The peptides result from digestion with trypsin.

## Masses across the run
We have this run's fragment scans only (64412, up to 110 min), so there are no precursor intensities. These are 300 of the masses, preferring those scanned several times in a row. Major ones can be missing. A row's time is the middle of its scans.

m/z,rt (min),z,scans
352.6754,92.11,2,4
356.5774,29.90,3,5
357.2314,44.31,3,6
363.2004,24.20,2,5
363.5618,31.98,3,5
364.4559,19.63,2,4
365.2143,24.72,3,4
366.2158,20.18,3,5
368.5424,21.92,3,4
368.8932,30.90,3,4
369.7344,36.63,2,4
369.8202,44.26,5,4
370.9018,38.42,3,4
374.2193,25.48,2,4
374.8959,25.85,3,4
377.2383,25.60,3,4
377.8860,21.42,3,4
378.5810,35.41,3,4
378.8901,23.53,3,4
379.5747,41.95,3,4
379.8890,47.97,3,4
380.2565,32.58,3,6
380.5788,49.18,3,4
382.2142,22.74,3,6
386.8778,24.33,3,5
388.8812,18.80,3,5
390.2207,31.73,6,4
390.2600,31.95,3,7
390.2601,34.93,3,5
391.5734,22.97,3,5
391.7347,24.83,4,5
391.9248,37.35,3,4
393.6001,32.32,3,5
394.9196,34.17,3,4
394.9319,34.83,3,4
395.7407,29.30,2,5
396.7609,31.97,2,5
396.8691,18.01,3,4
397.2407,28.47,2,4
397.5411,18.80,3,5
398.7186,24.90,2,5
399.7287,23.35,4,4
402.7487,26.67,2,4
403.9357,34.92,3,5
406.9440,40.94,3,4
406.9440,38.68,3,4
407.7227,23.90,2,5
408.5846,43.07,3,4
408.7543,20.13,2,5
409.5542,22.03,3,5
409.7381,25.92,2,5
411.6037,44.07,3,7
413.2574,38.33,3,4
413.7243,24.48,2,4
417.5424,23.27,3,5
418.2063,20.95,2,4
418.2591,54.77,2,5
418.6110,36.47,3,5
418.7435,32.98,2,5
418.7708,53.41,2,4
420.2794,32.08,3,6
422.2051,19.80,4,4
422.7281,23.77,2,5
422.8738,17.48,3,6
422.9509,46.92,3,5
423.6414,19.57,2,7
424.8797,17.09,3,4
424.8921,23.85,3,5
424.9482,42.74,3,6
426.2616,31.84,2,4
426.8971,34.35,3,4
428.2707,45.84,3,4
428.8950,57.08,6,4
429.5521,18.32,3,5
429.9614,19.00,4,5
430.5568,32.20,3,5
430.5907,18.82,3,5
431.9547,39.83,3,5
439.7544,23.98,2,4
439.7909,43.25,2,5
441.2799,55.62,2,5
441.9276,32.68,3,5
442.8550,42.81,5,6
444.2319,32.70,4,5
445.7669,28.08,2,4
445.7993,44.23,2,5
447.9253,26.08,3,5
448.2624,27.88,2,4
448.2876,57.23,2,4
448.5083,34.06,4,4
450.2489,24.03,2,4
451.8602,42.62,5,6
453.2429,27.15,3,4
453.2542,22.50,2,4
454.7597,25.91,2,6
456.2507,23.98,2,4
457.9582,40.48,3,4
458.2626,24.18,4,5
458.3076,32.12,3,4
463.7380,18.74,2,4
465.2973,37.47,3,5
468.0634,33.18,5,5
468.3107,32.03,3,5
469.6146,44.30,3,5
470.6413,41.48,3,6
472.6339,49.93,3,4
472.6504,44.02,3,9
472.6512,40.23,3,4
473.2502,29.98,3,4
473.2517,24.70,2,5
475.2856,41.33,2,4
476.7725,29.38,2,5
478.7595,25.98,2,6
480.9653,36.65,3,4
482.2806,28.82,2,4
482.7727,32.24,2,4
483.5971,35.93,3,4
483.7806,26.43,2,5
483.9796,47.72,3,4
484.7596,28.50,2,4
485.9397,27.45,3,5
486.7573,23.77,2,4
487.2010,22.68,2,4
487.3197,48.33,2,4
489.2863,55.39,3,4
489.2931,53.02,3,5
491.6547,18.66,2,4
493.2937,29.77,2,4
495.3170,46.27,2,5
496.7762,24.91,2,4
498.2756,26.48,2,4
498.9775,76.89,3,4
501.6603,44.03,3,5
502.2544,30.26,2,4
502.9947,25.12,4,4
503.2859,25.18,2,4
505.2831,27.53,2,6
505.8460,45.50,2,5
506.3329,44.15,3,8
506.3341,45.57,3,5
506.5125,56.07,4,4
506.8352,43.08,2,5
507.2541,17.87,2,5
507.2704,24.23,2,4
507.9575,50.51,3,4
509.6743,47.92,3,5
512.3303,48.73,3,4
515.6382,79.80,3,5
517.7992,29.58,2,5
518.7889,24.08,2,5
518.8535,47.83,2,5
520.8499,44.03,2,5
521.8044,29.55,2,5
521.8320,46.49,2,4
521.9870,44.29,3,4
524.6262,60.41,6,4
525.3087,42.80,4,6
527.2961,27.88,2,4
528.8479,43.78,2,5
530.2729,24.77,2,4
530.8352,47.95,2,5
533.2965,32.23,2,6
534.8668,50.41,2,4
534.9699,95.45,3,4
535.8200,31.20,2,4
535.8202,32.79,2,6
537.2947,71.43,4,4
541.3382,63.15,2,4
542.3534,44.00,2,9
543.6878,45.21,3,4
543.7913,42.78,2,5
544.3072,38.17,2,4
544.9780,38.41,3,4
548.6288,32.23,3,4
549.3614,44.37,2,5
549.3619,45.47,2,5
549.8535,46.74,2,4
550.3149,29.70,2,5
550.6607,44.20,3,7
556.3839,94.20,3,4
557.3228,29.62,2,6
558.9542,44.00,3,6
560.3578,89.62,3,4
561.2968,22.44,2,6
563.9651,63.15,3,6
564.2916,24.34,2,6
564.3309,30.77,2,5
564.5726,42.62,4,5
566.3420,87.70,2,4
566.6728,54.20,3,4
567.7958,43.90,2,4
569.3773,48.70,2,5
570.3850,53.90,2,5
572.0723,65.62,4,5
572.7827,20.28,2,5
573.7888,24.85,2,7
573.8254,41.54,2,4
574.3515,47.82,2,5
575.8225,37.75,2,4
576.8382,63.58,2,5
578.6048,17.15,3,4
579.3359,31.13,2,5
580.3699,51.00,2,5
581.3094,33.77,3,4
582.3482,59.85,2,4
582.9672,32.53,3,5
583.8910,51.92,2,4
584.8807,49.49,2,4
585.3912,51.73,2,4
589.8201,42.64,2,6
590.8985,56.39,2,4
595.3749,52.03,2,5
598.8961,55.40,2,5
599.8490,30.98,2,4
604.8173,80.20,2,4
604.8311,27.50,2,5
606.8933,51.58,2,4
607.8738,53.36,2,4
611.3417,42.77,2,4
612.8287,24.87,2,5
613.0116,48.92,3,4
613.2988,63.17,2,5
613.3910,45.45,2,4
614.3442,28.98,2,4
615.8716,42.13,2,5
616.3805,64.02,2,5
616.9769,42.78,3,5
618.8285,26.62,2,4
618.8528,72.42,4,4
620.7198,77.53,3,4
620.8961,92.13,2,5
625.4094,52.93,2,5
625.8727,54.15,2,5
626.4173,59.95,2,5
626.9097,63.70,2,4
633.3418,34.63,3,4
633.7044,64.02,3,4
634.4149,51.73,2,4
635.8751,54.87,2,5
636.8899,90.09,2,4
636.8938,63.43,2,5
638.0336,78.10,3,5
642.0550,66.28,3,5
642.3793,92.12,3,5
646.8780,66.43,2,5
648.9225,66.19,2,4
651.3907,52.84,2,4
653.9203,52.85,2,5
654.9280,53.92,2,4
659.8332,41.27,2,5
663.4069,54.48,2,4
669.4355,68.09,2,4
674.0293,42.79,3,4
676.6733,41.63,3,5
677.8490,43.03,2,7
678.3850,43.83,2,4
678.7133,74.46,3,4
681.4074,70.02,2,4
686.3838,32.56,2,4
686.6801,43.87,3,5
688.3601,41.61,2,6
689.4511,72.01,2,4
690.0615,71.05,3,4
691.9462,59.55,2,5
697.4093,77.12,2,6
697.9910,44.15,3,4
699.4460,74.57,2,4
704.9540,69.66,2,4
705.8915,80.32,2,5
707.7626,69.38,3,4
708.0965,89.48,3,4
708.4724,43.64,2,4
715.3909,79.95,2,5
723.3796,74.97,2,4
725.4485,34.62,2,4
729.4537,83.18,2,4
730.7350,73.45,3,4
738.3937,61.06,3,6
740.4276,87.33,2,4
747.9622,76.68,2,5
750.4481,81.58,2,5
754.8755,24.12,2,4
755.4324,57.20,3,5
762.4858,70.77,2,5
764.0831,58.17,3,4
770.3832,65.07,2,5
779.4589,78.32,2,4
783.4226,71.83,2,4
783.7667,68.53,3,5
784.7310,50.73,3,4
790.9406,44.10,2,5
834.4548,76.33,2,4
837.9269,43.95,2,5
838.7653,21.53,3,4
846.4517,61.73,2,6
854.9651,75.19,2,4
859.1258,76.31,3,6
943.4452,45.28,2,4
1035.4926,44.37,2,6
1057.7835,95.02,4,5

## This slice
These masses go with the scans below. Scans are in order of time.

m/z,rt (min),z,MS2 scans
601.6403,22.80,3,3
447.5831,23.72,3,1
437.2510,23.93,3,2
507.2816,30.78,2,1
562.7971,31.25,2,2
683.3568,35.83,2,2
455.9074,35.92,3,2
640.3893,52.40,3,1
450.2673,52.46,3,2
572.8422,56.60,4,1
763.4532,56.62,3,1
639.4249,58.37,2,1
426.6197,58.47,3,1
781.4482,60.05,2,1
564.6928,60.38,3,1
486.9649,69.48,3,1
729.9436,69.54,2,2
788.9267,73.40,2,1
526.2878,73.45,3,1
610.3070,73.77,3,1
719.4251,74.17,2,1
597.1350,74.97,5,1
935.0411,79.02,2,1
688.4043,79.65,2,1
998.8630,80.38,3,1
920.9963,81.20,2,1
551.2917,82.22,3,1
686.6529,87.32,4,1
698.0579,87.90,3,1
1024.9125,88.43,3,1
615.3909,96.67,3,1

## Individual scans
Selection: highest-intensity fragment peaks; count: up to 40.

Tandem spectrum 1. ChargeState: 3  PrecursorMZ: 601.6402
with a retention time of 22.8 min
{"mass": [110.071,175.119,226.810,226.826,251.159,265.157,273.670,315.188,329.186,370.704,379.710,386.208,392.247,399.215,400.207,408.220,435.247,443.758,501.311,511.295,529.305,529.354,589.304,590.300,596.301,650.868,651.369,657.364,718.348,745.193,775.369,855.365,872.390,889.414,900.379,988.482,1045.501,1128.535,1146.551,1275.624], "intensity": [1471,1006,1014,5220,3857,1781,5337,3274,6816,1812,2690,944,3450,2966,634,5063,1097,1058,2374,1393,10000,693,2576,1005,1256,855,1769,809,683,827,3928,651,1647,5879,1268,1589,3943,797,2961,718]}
Sequence: [+304.2071]-SHQTGVNGENNSVR - very strong, 99%
Peak assignments: 110.07 immonium H | 175.12 y1 | 265.16 b2++ | 329.19 b3++ | 370.70 b4-H2O++ | 379.71 b4++ | 392.25 b1 | 399.22 b5-H2O++ | 408.22 b5++ | 501.31 a2 | 511.30 b2-H2O | 529.31 b2 | 589.30 y5 | 657.36 b3 | 718.35 y6 | 775.37 y7 | 872.39 y8-NH3 | 889.41 y8 | 988.48 y9 | 1045.50 y10 | 1128.54 y11-H2O | 1146.55 y11

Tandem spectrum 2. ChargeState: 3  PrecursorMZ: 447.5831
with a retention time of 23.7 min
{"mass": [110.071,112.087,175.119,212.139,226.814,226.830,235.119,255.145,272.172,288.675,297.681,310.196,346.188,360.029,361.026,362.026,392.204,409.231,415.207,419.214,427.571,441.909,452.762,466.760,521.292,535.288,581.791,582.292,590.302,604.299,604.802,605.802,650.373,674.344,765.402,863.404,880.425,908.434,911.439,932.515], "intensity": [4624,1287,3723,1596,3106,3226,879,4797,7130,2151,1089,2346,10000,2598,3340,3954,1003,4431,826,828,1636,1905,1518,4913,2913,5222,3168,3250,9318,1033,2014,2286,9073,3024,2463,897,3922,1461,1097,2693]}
Sequence: [+304.2071]-RDDLQHPR - very strong, 99%
Peak assignments: 110.07 immonium H | 112.09 immonium R-NH3 | 175.12 y1 | 235.12 internal HP | 255.15 y2-NH3 | 272.17 y2 | 288.68 b2++ | 346.19 b3++ | 392.20 y3-NH3 | 409.23 y3 | 441.91 parent-NH3+++ | 466.76 b5++ | 535.29 b6++ | 650.37 y5 | 674.34 b3-NH3 | 765.40 y6 | 863.40 y7-NH3 | 880.43 y7 | 932.52 b5

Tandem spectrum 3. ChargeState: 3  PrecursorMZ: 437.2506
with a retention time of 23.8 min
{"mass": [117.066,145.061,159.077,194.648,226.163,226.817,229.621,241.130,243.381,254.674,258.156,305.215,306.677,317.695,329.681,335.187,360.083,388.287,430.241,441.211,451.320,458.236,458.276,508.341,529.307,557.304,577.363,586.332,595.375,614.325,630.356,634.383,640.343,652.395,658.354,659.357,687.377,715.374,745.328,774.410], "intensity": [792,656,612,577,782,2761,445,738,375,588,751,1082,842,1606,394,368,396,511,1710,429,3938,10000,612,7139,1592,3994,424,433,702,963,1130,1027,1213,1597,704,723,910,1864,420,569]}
Sequence: TRAEVTGSGK[+304.2071] - very strong, 99%
Peak assignments: 117.07 internal GS-CO | 145.06 internal GS | 159.08 internal TG | 226.16 y1++ | 229.62 b4++ | 241.13 b2-NH3 | 254.67 y2++ | 258.16 b2 | 305.22 cleaved tag | 317.70 y4-H2O++ | 329.68 b6++ | 430.24 a4 | 441.21 b4-NH3 | 451.32 y1 | 458.24 b4 | 508.34 y2 | 529.31 a5 | 557.30 b5 | 577.36 y3-H2O | 595.38 y3 | 630.36 a6 | 634.38 y4-H2O | 640.34 b6-H2O | 652.40 y4 | 658.35 b6 | 687.38 a7 | 715.37 b7

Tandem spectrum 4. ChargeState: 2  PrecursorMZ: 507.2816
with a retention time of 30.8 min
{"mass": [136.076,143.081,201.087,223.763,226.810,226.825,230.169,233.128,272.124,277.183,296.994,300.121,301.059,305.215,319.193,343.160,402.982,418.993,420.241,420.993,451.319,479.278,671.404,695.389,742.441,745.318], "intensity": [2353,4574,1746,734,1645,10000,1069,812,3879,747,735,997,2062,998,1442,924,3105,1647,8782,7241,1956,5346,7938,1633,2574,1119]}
Sequence: AAEAYGK[+304.2071] - strong, 95%
Peak assignments: 136.08 immonium Y | 143.08 b2 | 272.12 b3 | 305.22 cleaved tag | 343.16 b4 | 451.32 y1 | 671.40 y3 | 742.44 y4

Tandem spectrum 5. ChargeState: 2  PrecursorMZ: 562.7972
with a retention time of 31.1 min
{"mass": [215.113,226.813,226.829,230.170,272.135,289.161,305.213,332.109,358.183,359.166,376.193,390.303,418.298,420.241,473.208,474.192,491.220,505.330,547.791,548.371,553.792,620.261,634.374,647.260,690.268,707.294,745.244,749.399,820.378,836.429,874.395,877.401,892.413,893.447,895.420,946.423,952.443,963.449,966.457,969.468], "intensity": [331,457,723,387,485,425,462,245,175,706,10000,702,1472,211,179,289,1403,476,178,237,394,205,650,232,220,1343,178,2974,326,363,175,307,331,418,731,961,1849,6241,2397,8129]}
Sequence: [+304.2071]-ISEDSGGR - very strong, 99%
Peak assignments: 215.11 y2-NH3 | 272.14 y3-NH3 | 289.16 y3 | 305.21 cleaved tag | 332.11 internal SED | 358.18 y4-H2O | 359.17 y4-NH3 | 376.19 y4 | 390.30 a1 | 418.30 b1 | 473.21 y5-H2O | 474.19 y5-NH3 | 491.22 y5 | 505.33 b2 | 553.79 parent-H2O++ | 620.26 y6 | 634.37 b3 | 690.27 y7-NH3 | 707.29 y7 | 749.40 b4 | 836.43 b5 | 893.45 b6

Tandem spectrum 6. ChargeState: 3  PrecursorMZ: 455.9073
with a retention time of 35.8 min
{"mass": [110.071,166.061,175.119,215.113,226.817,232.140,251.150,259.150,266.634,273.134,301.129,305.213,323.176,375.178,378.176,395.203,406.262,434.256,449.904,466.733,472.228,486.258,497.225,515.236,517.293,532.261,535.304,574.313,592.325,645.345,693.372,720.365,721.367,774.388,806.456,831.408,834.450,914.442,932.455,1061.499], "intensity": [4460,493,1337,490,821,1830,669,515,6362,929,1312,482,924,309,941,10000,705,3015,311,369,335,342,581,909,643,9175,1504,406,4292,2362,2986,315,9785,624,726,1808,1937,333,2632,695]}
Sequence: [+304.2071]-ETGEIHYGR - very strong, 99%
Peak assignments: 110.07 immonium H | 175.12 y1 | 215.11 y2-NH3 | 232.14 y2 | 251.15 internal IH | 266.63 y4++ | 273.13 internal HY-CO | 301.13 internal HY | 305.21 cleaved tag | 323.18 y5++ | 378.18 y3-NH3 | 395.20 y3 | 406.26 a1 | 434.26 b1 | 449.90 parent-H2O+++ | 466.73 y8++ | 486.26 b6++ | 515.24 y4-NH3 | 517.29 b2-H2O | 532.26 y4 | 535.30 b2 | 574.31 b3-H2O | 592.33 b3 | 645.35 y5 | 693.37 a4 | 721.37 b4 | 774.39 y6 | 806.46 a5 | 831.41 y7 | 834.45 b5 | 914.44 y8-H2O | 932.46 y8

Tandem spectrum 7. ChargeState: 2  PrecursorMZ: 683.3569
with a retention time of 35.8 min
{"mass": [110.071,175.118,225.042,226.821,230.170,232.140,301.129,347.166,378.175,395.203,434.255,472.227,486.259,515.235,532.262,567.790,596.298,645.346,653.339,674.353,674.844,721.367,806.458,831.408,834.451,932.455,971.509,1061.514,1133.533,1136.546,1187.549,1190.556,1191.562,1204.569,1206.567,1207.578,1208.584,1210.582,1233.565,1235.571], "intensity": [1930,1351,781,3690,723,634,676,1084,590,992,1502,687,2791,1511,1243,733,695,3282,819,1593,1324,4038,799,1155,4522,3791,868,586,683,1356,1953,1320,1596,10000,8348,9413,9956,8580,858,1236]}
Same neutral mass as scan 6, in a different charge state and at about the same time. Shared peaks include scan 6's b6++, y1, y2, y3, y4, y5, y7 and y8.
Sequence: [+304.2071]-ETGEIHYGR - very strong, 99%
Peak assignments: 110.07 immonium H | 175.12 y1 | 232.14 y2 | 378.18 y3-NH3 | 395.20 y3 | 434.26 b1 | 486.26 b6++ | 515.24 y4-NH3 | 532.26 y4 | 567.79 b7++ | 596.30 b8++ | 645.35 y5 | 674.35 parent-H2O++ | 674.84 parent-NH3++ | 721.37 b4 | 806.46 a5 | 831.41 y7 | 834.45 b5 | 932.46 y8 | 971.51 b6

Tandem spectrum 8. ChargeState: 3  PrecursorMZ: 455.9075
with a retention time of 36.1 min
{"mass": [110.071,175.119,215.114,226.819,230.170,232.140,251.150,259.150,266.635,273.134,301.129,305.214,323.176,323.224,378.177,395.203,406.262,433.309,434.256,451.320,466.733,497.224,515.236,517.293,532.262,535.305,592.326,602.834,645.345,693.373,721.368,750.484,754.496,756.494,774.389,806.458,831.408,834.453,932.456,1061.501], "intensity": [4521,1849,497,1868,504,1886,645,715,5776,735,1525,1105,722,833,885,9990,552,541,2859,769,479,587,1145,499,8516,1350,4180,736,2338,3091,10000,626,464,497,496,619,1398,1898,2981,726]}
Same precursor as scan 6 and at about the same time. The peaks in common include scan 6's y4, y4++, y5, y5++, y6, y7, y8 and y8++.
Sequence: [+304.2071]-ETGEIHYGR - very strong, 99%
Peak assignments: 110.07 immonium H | 175.12 y1 | 215.11 y2-NH3 | 232.14 y2 | 251.15 internal IH | 266.64 y4++ | 273.13 internal HY-CO | 301.13 internal HY | 305.21 cleaved tag | 323.18 y5++ | 378.18 y3-NH3 | 395.20 y3 | 406.26 a1 | 434.26 b1 | 466.73 y8++ | 515.24 y4-NH3 | 517.29 b2-H2O | 532.26 y4 | 535.31 b2 | 592.33 b3 | 645.35 y5 | 693.37 a4 | 721.37 b4 | 774.39 y6 | 806.46 a5 | 831.41 y7 | 834.45 b5 | 932.46 y8

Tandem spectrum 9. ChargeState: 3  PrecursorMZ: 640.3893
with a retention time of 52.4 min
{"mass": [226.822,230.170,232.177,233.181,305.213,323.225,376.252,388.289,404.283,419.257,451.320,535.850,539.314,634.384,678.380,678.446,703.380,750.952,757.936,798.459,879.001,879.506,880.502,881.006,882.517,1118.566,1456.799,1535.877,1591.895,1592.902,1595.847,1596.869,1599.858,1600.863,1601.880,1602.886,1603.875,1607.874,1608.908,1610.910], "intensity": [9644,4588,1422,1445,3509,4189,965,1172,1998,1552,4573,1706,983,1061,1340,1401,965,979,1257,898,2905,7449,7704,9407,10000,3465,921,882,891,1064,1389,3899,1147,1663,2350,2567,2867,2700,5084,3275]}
Sequence: [+304.2071]-NFK[+304.2071]NENLK[+304.2071] - strong, 90%
Peak assignments: 305.21 cleaved tag | 419.26 b1 | 451.32 y1 | 634.38 parent-H2O+++ | 678.38 b6++ | 678.45 y3 | 750.95 y7++

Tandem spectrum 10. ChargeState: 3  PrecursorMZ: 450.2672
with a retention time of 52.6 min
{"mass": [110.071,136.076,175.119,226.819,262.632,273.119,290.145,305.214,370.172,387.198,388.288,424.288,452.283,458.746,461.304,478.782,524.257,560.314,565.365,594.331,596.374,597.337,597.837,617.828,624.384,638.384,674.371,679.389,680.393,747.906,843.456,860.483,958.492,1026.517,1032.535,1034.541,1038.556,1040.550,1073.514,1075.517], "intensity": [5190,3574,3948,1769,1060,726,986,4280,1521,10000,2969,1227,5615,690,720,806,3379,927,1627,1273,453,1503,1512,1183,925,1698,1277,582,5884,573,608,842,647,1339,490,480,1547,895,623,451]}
Sequence: none found

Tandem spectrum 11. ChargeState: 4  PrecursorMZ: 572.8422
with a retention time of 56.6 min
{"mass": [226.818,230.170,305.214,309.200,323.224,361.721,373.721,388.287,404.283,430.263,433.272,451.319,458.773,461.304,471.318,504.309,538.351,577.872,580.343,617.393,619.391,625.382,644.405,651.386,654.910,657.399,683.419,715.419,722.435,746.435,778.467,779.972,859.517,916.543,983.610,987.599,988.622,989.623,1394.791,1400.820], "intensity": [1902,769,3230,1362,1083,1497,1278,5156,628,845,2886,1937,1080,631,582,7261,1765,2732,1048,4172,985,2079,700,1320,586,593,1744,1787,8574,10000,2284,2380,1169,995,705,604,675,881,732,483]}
Sequence: [+304.2071]-QALELGAM[+15.9949]K[+304.2071]PSSK[+304.2071] - very strong, 99%
Peak assignments: 305.21 cleaved tag | 361.72 y4++ | 433.27 b1 | 451.32 y1 | 504.31 b2 | 538.35 y2 | 577.87 y5++ | 580.34 internal M[+15.9949]K[+304.2071] | 617.39 b3 | 619.39 y6-CH4SO++ | 625.38 y3 | 651.39 y6++ | 683.42 y8-CH4SO++ | 715.42 y8++ | 722.44 y4 | 746.44 b4 | 859.52 b5 | 916.54 b6

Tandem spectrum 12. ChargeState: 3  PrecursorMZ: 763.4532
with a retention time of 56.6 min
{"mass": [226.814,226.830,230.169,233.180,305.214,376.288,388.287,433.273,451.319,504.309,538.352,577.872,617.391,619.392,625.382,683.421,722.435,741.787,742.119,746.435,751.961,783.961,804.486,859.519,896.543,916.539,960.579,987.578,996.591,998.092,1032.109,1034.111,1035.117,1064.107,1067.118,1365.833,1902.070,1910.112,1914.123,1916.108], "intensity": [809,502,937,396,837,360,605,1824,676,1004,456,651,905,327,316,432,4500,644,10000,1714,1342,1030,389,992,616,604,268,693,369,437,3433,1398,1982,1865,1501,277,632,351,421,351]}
Same neutral mass as scan 11, in a different charge state and at about the same time. The peaks in common include scan 11's b4, b5, b6, y1, y2, y3, y4 and y5++.
Sequence: [+304.2071]-QALELGAM[+15.9949]K[+304.2071]PSSK[+304.2071] - very strong, 99%
Peak assignments: 305.21 cleaved tag | 433.27 b1 | 451.32 y1 | 504.31 b2 | 538.35 y2 | 577.87 y5++ | 617.39 b3 | 625.38 y3 | 722.44 y4 | 742.12 parent-CH4SO+++ | 746.44 b4 | 783.96 b9++ | 859.52 b5 | 916.54 b6 | 987.58 b7 | 1365.83 y8-CH4SO

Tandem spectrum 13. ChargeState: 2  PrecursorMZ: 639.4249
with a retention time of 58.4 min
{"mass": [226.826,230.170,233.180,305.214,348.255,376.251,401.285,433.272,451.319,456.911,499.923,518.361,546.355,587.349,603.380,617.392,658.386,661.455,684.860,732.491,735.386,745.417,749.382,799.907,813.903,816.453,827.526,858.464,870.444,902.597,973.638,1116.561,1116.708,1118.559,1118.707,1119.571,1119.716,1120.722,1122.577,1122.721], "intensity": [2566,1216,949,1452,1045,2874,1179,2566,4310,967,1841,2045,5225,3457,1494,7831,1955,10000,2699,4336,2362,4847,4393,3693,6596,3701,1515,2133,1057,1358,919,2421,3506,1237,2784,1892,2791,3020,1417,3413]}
Sequence: [+304.2071]-AGIAPIK[+304.2071] - strong, 95%
Peak assignments: 305.21 cleaved tag | 348.26 a1 | 376.25 b1 | 433.27 b2 | 451.32 y1 | 518.36 a3 | 546.36 b3 | 617.39 b4 | 661.46 y3 | 732.49 y4 | 827.53 b6 | 902.60 y6

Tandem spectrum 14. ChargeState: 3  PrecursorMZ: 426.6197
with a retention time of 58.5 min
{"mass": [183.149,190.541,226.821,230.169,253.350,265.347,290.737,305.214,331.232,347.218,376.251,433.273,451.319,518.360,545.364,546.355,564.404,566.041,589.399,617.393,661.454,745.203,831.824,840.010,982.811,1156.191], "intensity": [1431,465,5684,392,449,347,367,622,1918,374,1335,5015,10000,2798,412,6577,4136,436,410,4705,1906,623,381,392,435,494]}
Same neutral mass as scan 13, at another charge and at about the same time. Recurring here: scan 13's b1, b2, b3, b4, y1 and y3.
Sequence: [+304.2071]-AGIAPIK[+304.2071] - very strong, 98%
Peak assignments: 305.21 cleaved tag | 331.23 y3++ | 376.25 b1 | 433.27 b2 | 451.32 y1 | 518.36 a3 | 546.36 b3 | 564.40 y2 | 589.40 a4 | 617.39 b4 | 661.45 y3

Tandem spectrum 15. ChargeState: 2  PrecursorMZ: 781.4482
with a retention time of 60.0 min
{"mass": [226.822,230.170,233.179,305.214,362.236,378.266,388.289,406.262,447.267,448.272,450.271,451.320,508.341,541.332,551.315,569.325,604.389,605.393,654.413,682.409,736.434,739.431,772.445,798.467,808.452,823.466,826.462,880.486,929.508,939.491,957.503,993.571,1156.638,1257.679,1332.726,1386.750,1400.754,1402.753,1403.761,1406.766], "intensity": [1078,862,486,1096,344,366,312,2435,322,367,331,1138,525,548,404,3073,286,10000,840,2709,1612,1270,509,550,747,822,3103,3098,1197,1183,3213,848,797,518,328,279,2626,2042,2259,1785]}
Sequence: [+304.2071]-TYIGSMPGK[+304.2071] - very strong, 99%
Peak assignments: 305.21 cleaved tag | 378.27 a1 | 406.26 b1 | 451.32 y1 | 508.34 y2 | 541.33 a2 | 551.32 b2-H2O | 569.33 b2 | 605.39 y3 | 654.41 a3 | 682.41 b3 | 736.43 y4 | 739.43 b4 | 772.45 parent-H2O++ | 798.47 a5 | 808.45 b5-H2O | 823.47 y5 | 826.46 b5 | 880.49 y6 | 929.51 a6 | 939.49 b6-H2O | 957.50 b6 | 993.57 y7 | 1156.64 y8

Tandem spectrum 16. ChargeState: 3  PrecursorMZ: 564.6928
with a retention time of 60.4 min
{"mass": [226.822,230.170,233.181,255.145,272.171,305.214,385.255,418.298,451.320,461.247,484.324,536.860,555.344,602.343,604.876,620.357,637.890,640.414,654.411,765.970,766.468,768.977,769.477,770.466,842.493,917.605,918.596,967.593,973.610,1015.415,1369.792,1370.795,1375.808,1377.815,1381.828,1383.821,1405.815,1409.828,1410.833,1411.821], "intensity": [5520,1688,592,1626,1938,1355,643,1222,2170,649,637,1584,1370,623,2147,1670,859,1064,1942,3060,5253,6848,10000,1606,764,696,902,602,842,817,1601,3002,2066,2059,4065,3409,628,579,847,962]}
Sequence: [+304.2071]-LSDK[+304.2071]GVVIPR - very strong, 99%
Peak assignments: 255.15 y2-NH3 | 272.17 y2 | 305.21 cleaved tag | 385.26 y3 | 418.30 b1 | 484.32 y4 | 536.86 y7++ | 555.34 b5++ | 602.34 b3-H2O | 604.88 b6++ | 620.36 b3 | 637.89 y9++ | 640.41 y6 | 654.41 b7++

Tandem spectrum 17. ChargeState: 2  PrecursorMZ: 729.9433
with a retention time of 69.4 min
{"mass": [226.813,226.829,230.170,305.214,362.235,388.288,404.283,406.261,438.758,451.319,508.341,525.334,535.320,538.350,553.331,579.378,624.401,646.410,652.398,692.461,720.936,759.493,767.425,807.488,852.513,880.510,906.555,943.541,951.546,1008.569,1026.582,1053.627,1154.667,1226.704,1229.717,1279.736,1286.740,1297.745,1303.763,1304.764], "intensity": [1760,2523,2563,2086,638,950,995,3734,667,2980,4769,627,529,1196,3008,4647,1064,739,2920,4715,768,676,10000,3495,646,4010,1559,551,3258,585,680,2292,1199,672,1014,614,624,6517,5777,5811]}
Sequence: [+304.2071]-TFVDIAGK[+304.2071] - very strong, 99%
Peak assignments: 305.21 cleaved tag | 406.26 b1 | 451.32 y1 | 508.34 y2 | 525.33 a2 | 535.32 b2-H2O | 553.33 b2 | 579.38 y3 | 624.40 a3 | 652.40 b3 | 692.46 y4 | 720.94 parent-H2O++ | 767.43 b4 | 807.49 y5 | 852.51 a5 | 880.51 b5 | 906.56 y6 | 951.55 b6 | 1008.57 b7 | 1053.63 y7

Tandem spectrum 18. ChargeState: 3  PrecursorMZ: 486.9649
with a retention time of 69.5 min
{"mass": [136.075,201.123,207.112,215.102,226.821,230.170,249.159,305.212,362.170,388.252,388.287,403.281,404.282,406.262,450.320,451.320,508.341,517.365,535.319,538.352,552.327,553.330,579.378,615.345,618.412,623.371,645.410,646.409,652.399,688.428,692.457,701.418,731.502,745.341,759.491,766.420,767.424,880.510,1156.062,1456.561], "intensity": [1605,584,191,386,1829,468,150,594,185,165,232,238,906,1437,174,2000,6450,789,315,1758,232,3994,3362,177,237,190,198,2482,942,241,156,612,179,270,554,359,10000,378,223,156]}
The same neutral mass as scan 17, at another charge and at about the same time. Shared peaks include scan 17's b2, b3, b4, b5, y1, y2, y3 and y4.
Sequence: [+304.2071]-TFVDIAGK[+304.2071] - very strong, 99%
Peak assignments: 215.10 internal VD | 305.21 cleaved tag | 362.17 internal FVD | 406.26 b1 | 451.32 y1 | 508.34 y2 | 535.32 b2-H2O | 553.33 b2 | 579.38 y3 | 652.40 b3 | 692.46 y4 | 767.42 b4 | 880.51 b5

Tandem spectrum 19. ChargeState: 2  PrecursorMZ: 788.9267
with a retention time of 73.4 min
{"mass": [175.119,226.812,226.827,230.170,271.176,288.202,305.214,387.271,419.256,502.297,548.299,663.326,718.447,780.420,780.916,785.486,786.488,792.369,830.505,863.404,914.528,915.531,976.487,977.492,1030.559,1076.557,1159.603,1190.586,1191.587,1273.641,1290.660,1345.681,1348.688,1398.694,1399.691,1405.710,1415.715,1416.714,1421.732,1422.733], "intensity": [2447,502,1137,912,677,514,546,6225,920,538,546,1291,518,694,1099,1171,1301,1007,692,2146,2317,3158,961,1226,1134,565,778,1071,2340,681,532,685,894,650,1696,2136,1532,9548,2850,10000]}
Sequence: [+304.2071]-NEDEALVDVLR - very strong, 99%
Peak assignments: 175.12 y1 | 271.18 y2-NH3 | 288.20 y2 | 305.21 cleaved tag | 387.27 y3 | 419.26 b1 | 502.30 y4 | 548.30 b2 | 663.33 b3 | 780.42 parent-NH3++ | 780.92 parent-NH3++ isotope | 785.49 y7 | 792.37 b4 | 863.40 b5 | 914.53 y8 | 976.49 b6 | 1190.59 b8

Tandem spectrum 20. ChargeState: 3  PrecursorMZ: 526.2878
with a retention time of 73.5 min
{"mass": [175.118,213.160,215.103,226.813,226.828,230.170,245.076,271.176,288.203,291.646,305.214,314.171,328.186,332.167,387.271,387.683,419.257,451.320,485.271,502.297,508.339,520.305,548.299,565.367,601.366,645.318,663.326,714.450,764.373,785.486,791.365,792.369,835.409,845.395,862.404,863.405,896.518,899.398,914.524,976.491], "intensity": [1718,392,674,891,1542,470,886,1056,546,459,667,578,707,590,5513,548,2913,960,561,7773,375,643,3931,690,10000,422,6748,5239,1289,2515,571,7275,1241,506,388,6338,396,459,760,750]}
Same neutral mass as scan 19, in a different charge state and at about the same time. Recurring here: scan 19's b5, b6, y1, y2, y3, y4, y7 and y8.
Sequence: [+304.2071]-NEDEALVDVLR - very strong, 99%
Peak assignments: 175.12 y1 | 213.16 internal LV | 215.10 internal VD | 245.08 internal ED | 271.18 y2-NH3 | 288.20 y2 | 305.21 cleaved tag | 314.17 internal EAL | 328.19 internal LVD | 387.27 y3 | 419.26 b1 | 485.27 y4-NH3 | 502.30 y4 | 520.31 a2 | 548.30 b2 | 601.37 y5 | 645.32 b3-H2O | 663.33 b3 | 714.45 y6 | 764.37 a4 | 785.49 y7 | 792.37 b4 | 835.41 a5 | 845.40 b5-H2O | 863.41 b5 | 896.52 y8-H2O | 914.52 y8 | 976.49 b6

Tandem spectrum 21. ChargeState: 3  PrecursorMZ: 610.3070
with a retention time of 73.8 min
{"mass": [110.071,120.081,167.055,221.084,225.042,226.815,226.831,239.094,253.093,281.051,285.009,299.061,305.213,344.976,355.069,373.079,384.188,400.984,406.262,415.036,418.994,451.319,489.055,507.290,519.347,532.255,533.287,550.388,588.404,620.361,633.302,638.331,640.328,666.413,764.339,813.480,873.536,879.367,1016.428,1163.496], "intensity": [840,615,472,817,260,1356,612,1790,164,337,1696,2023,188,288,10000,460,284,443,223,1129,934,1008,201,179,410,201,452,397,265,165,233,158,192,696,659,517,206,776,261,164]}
Sequence: [+304.2071]-TIFFHDMTMPER - very strong, 99%
Peak assignments: 110.07 immonium H | 120.08 immonium F | 305.21 cleaved tag | 384.19 y3-NH3 | 406.26 b1 | 519.35 b2 | 532.26 y4 | 533.29 b6++ | 633.30 y5 | 640.33 b8-H2O++ | 666.41 b3 | 764.34 y6 | 813.48 b4 | 879.37 y7 | 1016.43 y8 | 1163.50 y9

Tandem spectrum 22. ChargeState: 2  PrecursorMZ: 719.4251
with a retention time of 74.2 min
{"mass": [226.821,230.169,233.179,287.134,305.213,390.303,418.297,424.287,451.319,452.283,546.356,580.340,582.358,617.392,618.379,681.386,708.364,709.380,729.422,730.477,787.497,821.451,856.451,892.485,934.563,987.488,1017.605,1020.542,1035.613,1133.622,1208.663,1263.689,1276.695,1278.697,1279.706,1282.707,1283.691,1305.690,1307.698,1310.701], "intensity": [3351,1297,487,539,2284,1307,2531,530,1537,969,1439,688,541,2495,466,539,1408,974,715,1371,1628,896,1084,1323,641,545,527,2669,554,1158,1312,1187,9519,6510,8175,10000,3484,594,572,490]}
Sequence: [+304.2071]-LQAIGFTVER - very strong, 99%
Peak assignments: 287.13 y2-NH3 | 305.21 cleaved tag | 390.30 a1 | 418.30 b1 | 546.36 b2 | 617.39 b3 | 708.36 y6 | 730.48 b4 | 787.50 b5 | 821.45 y7 | 892.49 y8 | 934.56 b6 | 1017.61 b7-H2O | 1020.54 y9 | 1035.61 b7

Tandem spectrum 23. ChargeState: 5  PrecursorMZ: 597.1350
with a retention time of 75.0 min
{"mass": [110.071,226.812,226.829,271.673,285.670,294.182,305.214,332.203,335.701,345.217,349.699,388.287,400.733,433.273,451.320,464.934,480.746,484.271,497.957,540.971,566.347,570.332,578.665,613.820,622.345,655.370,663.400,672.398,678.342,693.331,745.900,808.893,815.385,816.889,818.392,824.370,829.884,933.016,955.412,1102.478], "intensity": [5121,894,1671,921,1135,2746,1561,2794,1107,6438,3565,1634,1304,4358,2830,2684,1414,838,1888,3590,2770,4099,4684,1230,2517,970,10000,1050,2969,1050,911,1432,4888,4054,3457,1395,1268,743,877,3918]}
Sequence: [+304.2071]-QHQFDK[+304.2071]VELMVFAHPDK[+304.2071] - very strong, 99%
Peak assignments: 110.07 immonium H | 285.67 b2++ | 305.21 cleaved tag | 332.20 y3++ | 349.70 b3++ | 400.73 y4++ | 433.27 b1 | 451.32 y1 | 464.93 b6+++ | 480.75 b5++ | 497.96 b7+++ | 540.97 b8+++ | 566.35 y2 | 570.33 b2 | 578.67 b9+++ | 622.35 b10+++ | 655.37 b11+++ | 663.40 y3 | 745.90 y10++ | 933.02 b10++
Probably co-isolated: [+304.2071]-RLDFMMQEFNR, 3+, precursor 597.64. Ions: 693.33 y5 | 824.37 y6 | 955.41 y7 | 1102.48 y8

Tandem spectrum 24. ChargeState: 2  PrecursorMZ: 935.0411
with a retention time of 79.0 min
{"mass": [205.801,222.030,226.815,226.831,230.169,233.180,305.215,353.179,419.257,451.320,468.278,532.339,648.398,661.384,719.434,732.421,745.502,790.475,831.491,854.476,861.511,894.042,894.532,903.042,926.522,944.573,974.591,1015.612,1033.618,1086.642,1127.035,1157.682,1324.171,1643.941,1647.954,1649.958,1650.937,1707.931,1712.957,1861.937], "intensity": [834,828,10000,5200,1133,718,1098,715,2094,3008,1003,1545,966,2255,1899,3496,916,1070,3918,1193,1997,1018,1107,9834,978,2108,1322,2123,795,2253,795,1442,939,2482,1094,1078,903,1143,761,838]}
Sequence: [+304.2071]-NIEAVLAAANM[+15.9949]K[+304.2071] - strong, 90%; else [+304.2071]-NIEAVLAASNMK[+304.2071] - very weak, 10%
The evidence is split between these peptides.
Peak assignments (top candidate): 305.22 cleaved tag | 419.26 b1 | 451.32 y1 | 532.34 b2 | 648.40 y3-CH4SO | 661.38 b3 | 719.43 y4-CH4SO | 732.42 b4 | 790.48 y5-CH4SO | 831.49 b5 | 854.48 y5 | 861.51 y6-CH4SO | 903.04 parent-CH4SO++ | 926.52 parent-NH3++ | 944.57 b6 | 974.59 y7-CH4SO | 1015.61 b7 | 1086.64 b8 | 1157.68 b9

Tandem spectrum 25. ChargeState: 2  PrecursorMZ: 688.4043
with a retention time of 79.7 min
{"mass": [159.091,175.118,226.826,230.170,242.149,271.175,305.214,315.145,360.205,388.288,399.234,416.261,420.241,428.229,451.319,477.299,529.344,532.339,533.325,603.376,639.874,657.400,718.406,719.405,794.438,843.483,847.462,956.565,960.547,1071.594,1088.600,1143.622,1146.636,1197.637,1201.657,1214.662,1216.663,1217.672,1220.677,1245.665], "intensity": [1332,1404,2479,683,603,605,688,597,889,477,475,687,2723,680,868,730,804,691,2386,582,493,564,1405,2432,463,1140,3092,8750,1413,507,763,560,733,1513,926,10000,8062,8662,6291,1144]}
Sequence: [+304.2071]-DIWQLQLR - very strong, 99%
Peak assignments: 159.09 immonium W | 175.12 y1 | 271.18 y2-NH3 | 305.21 cleaved tag | 399.23 y3-NH3 | 416.26 y3 | 420.24 b1 | 428.23 internal IWQ | 529.34 y4 | 533.33 b2 | 657.40 y5 | 719.41 b3 | 843.48 y6 | 847.46 b4 | 956.57 y7 | 960.55 b5 | 1088.60 b6

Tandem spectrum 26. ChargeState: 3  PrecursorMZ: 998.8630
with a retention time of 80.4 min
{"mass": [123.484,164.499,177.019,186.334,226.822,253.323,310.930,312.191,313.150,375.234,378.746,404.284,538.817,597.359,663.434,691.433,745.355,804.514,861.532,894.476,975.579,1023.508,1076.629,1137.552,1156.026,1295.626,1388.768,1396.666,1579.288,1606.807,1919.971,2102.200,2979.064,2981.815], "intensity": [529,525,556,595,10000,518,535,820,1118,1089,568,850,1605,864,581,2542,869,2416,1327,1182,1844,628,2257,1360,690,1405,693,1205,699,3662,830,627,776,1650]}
Sequence: [+304.2071]-VSSLLGNTPSGAPITSANEMTSTVTVR - very strong, 99%
Peak assignments: 312.19 internal PIT | 313.15 internal NTP | 375.23 y3 | 404.28 b1 | 663.43 a4 | 691.43 b4 | 804.51 b5 | 861.53 b6 | 894.48 y8 | 975.58 b7 | 1023.51 y9 | 1076.63 b8 | 1137.55 y10 | 1295.63 y12 | 1388.77 b12 | 1396.67 y13 | 1606.81 y15

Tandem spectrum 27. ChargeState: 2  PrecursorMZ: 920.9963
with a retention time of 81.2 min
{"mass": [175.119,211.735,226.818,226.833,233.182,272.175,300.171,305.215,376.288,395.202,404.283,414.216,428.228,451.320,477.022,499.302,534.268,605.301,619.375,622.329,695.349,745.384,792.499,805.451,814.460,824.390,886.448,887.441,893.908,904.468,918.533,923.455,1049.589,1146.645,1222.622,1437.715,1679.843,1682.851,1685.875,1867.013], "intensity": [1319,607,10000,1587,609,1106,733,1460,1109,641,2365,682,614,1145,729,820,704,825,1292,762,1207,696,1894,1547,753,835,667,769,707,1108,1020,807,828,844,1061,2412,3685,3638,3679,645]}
Sequence: [+304.2071]-VSQWLVEYTQQR - very strong, 99%
Peak assignments: 175.12 y1 | 305.22 cleaved tag | 376.29 a1 | 404.28 b1 | 414.22 y3-NH3 | 428.23 internal QWL | 619.38 b3 | 695.35 y5 | 805.45 b4 | 824.39 y6 | 918.53 b5 | 923.46 y7 | 1146.65 b7 | 1222.62 y9 | 1437.72 y11

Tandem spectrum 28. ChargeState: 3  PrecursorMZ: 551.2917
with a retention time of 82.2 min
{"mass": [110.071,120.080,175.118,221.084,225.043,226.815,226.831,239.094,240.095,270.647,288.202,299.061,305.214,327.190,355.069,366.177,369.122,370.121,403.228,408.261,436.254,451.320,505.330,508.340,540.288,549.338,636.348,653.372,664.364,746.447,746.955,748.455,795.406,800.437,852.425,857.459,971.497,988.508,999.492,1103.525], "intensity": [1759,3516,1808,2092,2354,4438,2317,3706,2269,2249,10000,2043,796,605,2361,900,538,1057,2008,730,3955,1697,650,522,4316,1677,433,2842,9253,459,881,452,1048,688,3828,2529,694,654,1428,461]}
Sequence: [+304.2071]-MLDMGFIHDIR - very strong, 99%
Peak assignments: 110.07 immonium H | 120.08 immonium F | 175.12 y1 | 270.65 y4++ | 288.20 y2 | 305.21 cleaved tag | 327.19 y5++ | 366.18 internal IHD | 403.23 y3 | 408.26 a1 | 436.25 b1 | 540.29 y4 | 549.34 b2 | 636.35 y5-NH3 | 653.37 y5 | 664.36 b3 | 795.41 b4 | 800.44 y6 | 852.43 b5 | 857.46 y7 | 971.50 a6 | 988.51 y8 | 999.49 b6 | 1103.53 y9

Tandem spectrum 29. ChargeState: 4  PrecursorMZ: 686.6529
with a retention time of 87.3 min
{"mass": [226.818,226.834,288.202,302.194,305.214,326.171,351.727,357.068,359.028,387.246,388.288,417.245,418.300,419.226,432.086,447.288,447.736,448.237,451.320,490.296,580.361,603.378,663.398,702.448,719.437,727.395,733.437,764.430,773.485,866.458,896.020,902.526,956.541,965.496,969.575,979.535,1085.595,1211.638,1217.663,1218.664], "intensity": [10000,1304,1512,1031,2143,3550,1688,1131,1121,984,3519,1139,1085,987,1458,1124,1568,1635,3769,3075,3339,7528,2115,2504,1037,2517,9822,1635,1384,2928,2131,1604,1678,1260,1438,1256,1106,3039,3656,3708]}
Sequence: [+304.2071]-ANLVAEMK[+304.2071]PLDILM[+15.9949]EK[+304.2071] - very strong, 99%
Peak assignments: 305.21 cleaved tag | 326.17 internal PLD | 451.32 y1 | 490.30 b2 | 580.36 y2 | 603.38 b3 | 663.40 y3-CH4SO | 702.45 b4 | 727.40 y3 | 733.44 b8++ | 764.43 internal AEMK[+304.2071] | 773.49 b5 | 896.02 b11++ | 902.53 b6

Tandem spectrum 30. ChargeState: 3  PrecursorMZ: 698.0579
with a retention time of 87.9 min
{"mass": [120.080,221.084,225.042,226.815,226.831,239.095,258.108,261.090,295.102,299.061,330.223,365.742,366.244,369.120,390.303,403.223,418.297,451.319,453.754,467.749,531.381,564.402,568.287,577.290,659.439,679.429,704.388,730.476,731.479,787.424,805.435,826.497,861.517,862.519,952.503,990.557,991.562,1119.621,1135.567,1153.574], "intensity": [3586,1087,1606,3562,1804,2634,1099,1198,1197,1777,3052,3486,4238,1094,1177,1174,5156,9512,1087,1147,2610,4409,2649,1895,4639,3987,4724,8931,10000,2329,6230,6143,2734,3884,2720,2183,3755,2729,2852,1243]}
Sequence: [+304.2071]-INGDTFNSIFDIK[+304.2071] - very strong, 99%
Peak assignments: 120.08 immonium F | 390.30 a1 | 418.30 b1 | 451.32 y1 | 564.40 y2 | 679.43 y3 | 704.39 b4 | 787.42 b5-H2O | 805.44 b5 | 826.50 y4 | 952.50 b6 | 1135.57 b8-H2O | 1153.57 b8

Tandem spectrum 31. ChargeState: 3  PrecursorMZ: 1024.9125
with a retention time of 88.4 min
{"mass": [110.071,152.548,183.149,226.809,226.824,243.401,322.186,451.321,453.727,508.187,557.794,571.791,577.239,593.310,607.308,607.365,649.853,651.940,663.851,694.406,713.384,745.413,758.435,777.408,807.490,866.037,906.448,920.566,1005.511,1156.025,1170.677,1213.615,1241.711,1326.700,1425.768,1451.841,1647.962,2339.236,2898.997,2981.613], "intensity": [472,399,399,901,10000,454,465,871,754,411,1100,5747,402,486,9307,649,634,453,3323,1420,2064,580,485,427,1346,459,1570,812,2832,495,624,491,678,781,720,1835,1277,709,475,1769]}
Sequence: [+304.2071]-ENTQEVHAIVPVPIASYLLNEK[+304.2071] - very strong, 99%
Peak assignments: 110.07 immonium H | 322.19 internal HAI | 451.32 y1 | 571.79 b7++ | 607.31 b8++ | 663.85 b9++ | 694.41 y3 | 713.38 b10++ | 777.41 b4 | 807.49 y4 | 906.45 b5 | 920.57 y5 | 1005.51 b6 | 1170.68 y7 | 1213.62 b8 | 1241.71 y8 | 1326.70 b9 | 1425.77 b10 | 1451.84 y10 | 1647.96 y12

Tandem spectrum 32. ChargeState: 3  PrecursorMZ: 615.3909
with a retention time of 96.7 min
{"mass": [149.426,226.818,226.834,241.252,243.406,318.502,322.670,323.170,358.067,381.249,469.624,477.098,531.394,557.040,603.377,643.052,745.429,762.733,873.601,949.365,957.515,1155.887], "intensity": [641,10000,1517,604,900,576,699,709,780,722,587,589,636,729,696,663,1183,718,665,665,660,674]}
Sequence: unidentified

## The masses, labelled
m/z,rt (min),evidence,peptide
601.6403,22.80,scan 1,[+304.2071]-SHQTGVNGENNSVR
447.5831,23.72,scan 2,[+304.2071]-RDDLQHPR
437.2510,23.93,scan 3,TRAEVTGSGK[+304.2071]
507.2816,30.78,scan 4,AAEAYGK[+304.2071]
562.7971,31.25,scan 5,[+304.2071]-ISEDSGGR
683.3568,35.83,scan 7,[+304.2071]-ETGEIHYGR
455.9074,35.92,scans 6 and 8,[+304.2071]-ETGEIHYGR
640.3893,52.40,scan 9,[+304.2071]-NFK[+304.2071]NENLK[+304.2071]
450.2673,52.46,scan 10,not assigned
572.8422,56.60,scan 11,[+304.2071]-QALELGAM[+15.9949]K[+304.2071]PSSK[+304.2071]
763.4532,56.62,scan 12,[+304.2071]-QALELGAM[+15.9949]K[+304.2071]PSSK[+304.2071]
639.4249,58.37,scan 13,[+304.2071]-AGIAPIK[+304.2071]
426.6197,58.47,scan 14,[+304.2071]-AGIAPIK[+304.2071]
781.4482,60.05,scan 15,[+304.2071]-TYIGSMPGK[+304.2071]
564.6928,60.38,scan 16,[+304.2071]-LSDK[+304.2071]GVVIPR
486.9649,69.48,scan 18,[+304.2071]-TFVDIAGK[+304.2071]
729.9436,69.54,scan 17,[+304.2071]-TFVDIAGK[+304.2071]
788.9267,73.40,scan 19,[+304.2071]-NEDEALVDVLR
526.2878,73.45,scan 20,[+304.2071]-NEDEALVDVLR
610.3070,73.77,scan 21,[+304.2071]-TIFFHDMTMPER
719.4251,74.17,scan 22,[+304.2071]-LQAIGFTVER
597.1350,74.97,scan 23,[+304.2071]-QHQFDK[+304.2071]VELMVFAHPDK[+304.2071]
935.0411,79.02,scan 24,[+304.2071]-NIEAVLAAANM[+15.9949]K[+304.2071]
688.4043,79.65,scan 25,[+304.2071]-DIWQLQLR
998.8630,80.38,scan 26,[+304.2071]-VSSLLGNTPSGAPITSANEMTSTVTVR
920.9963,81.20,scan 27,[+304.2071]-VSQWLVEYTQQR
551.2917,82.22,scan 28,[+304.2071]-MLDMGFIHDIR
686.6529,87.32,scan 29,[+304.2071]-ANLVAEMK[+304.2071]PLDILM[+15.9949]EK[+304.2071]
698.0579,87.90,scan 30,[+304.2071]-INGDTFNSIFDIK[+304.2071]
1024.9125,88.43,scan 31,[+304.2071]-ENTQEVHAIVPVPIASYLLNEK[+304.2071]
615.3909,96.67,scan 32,not assigned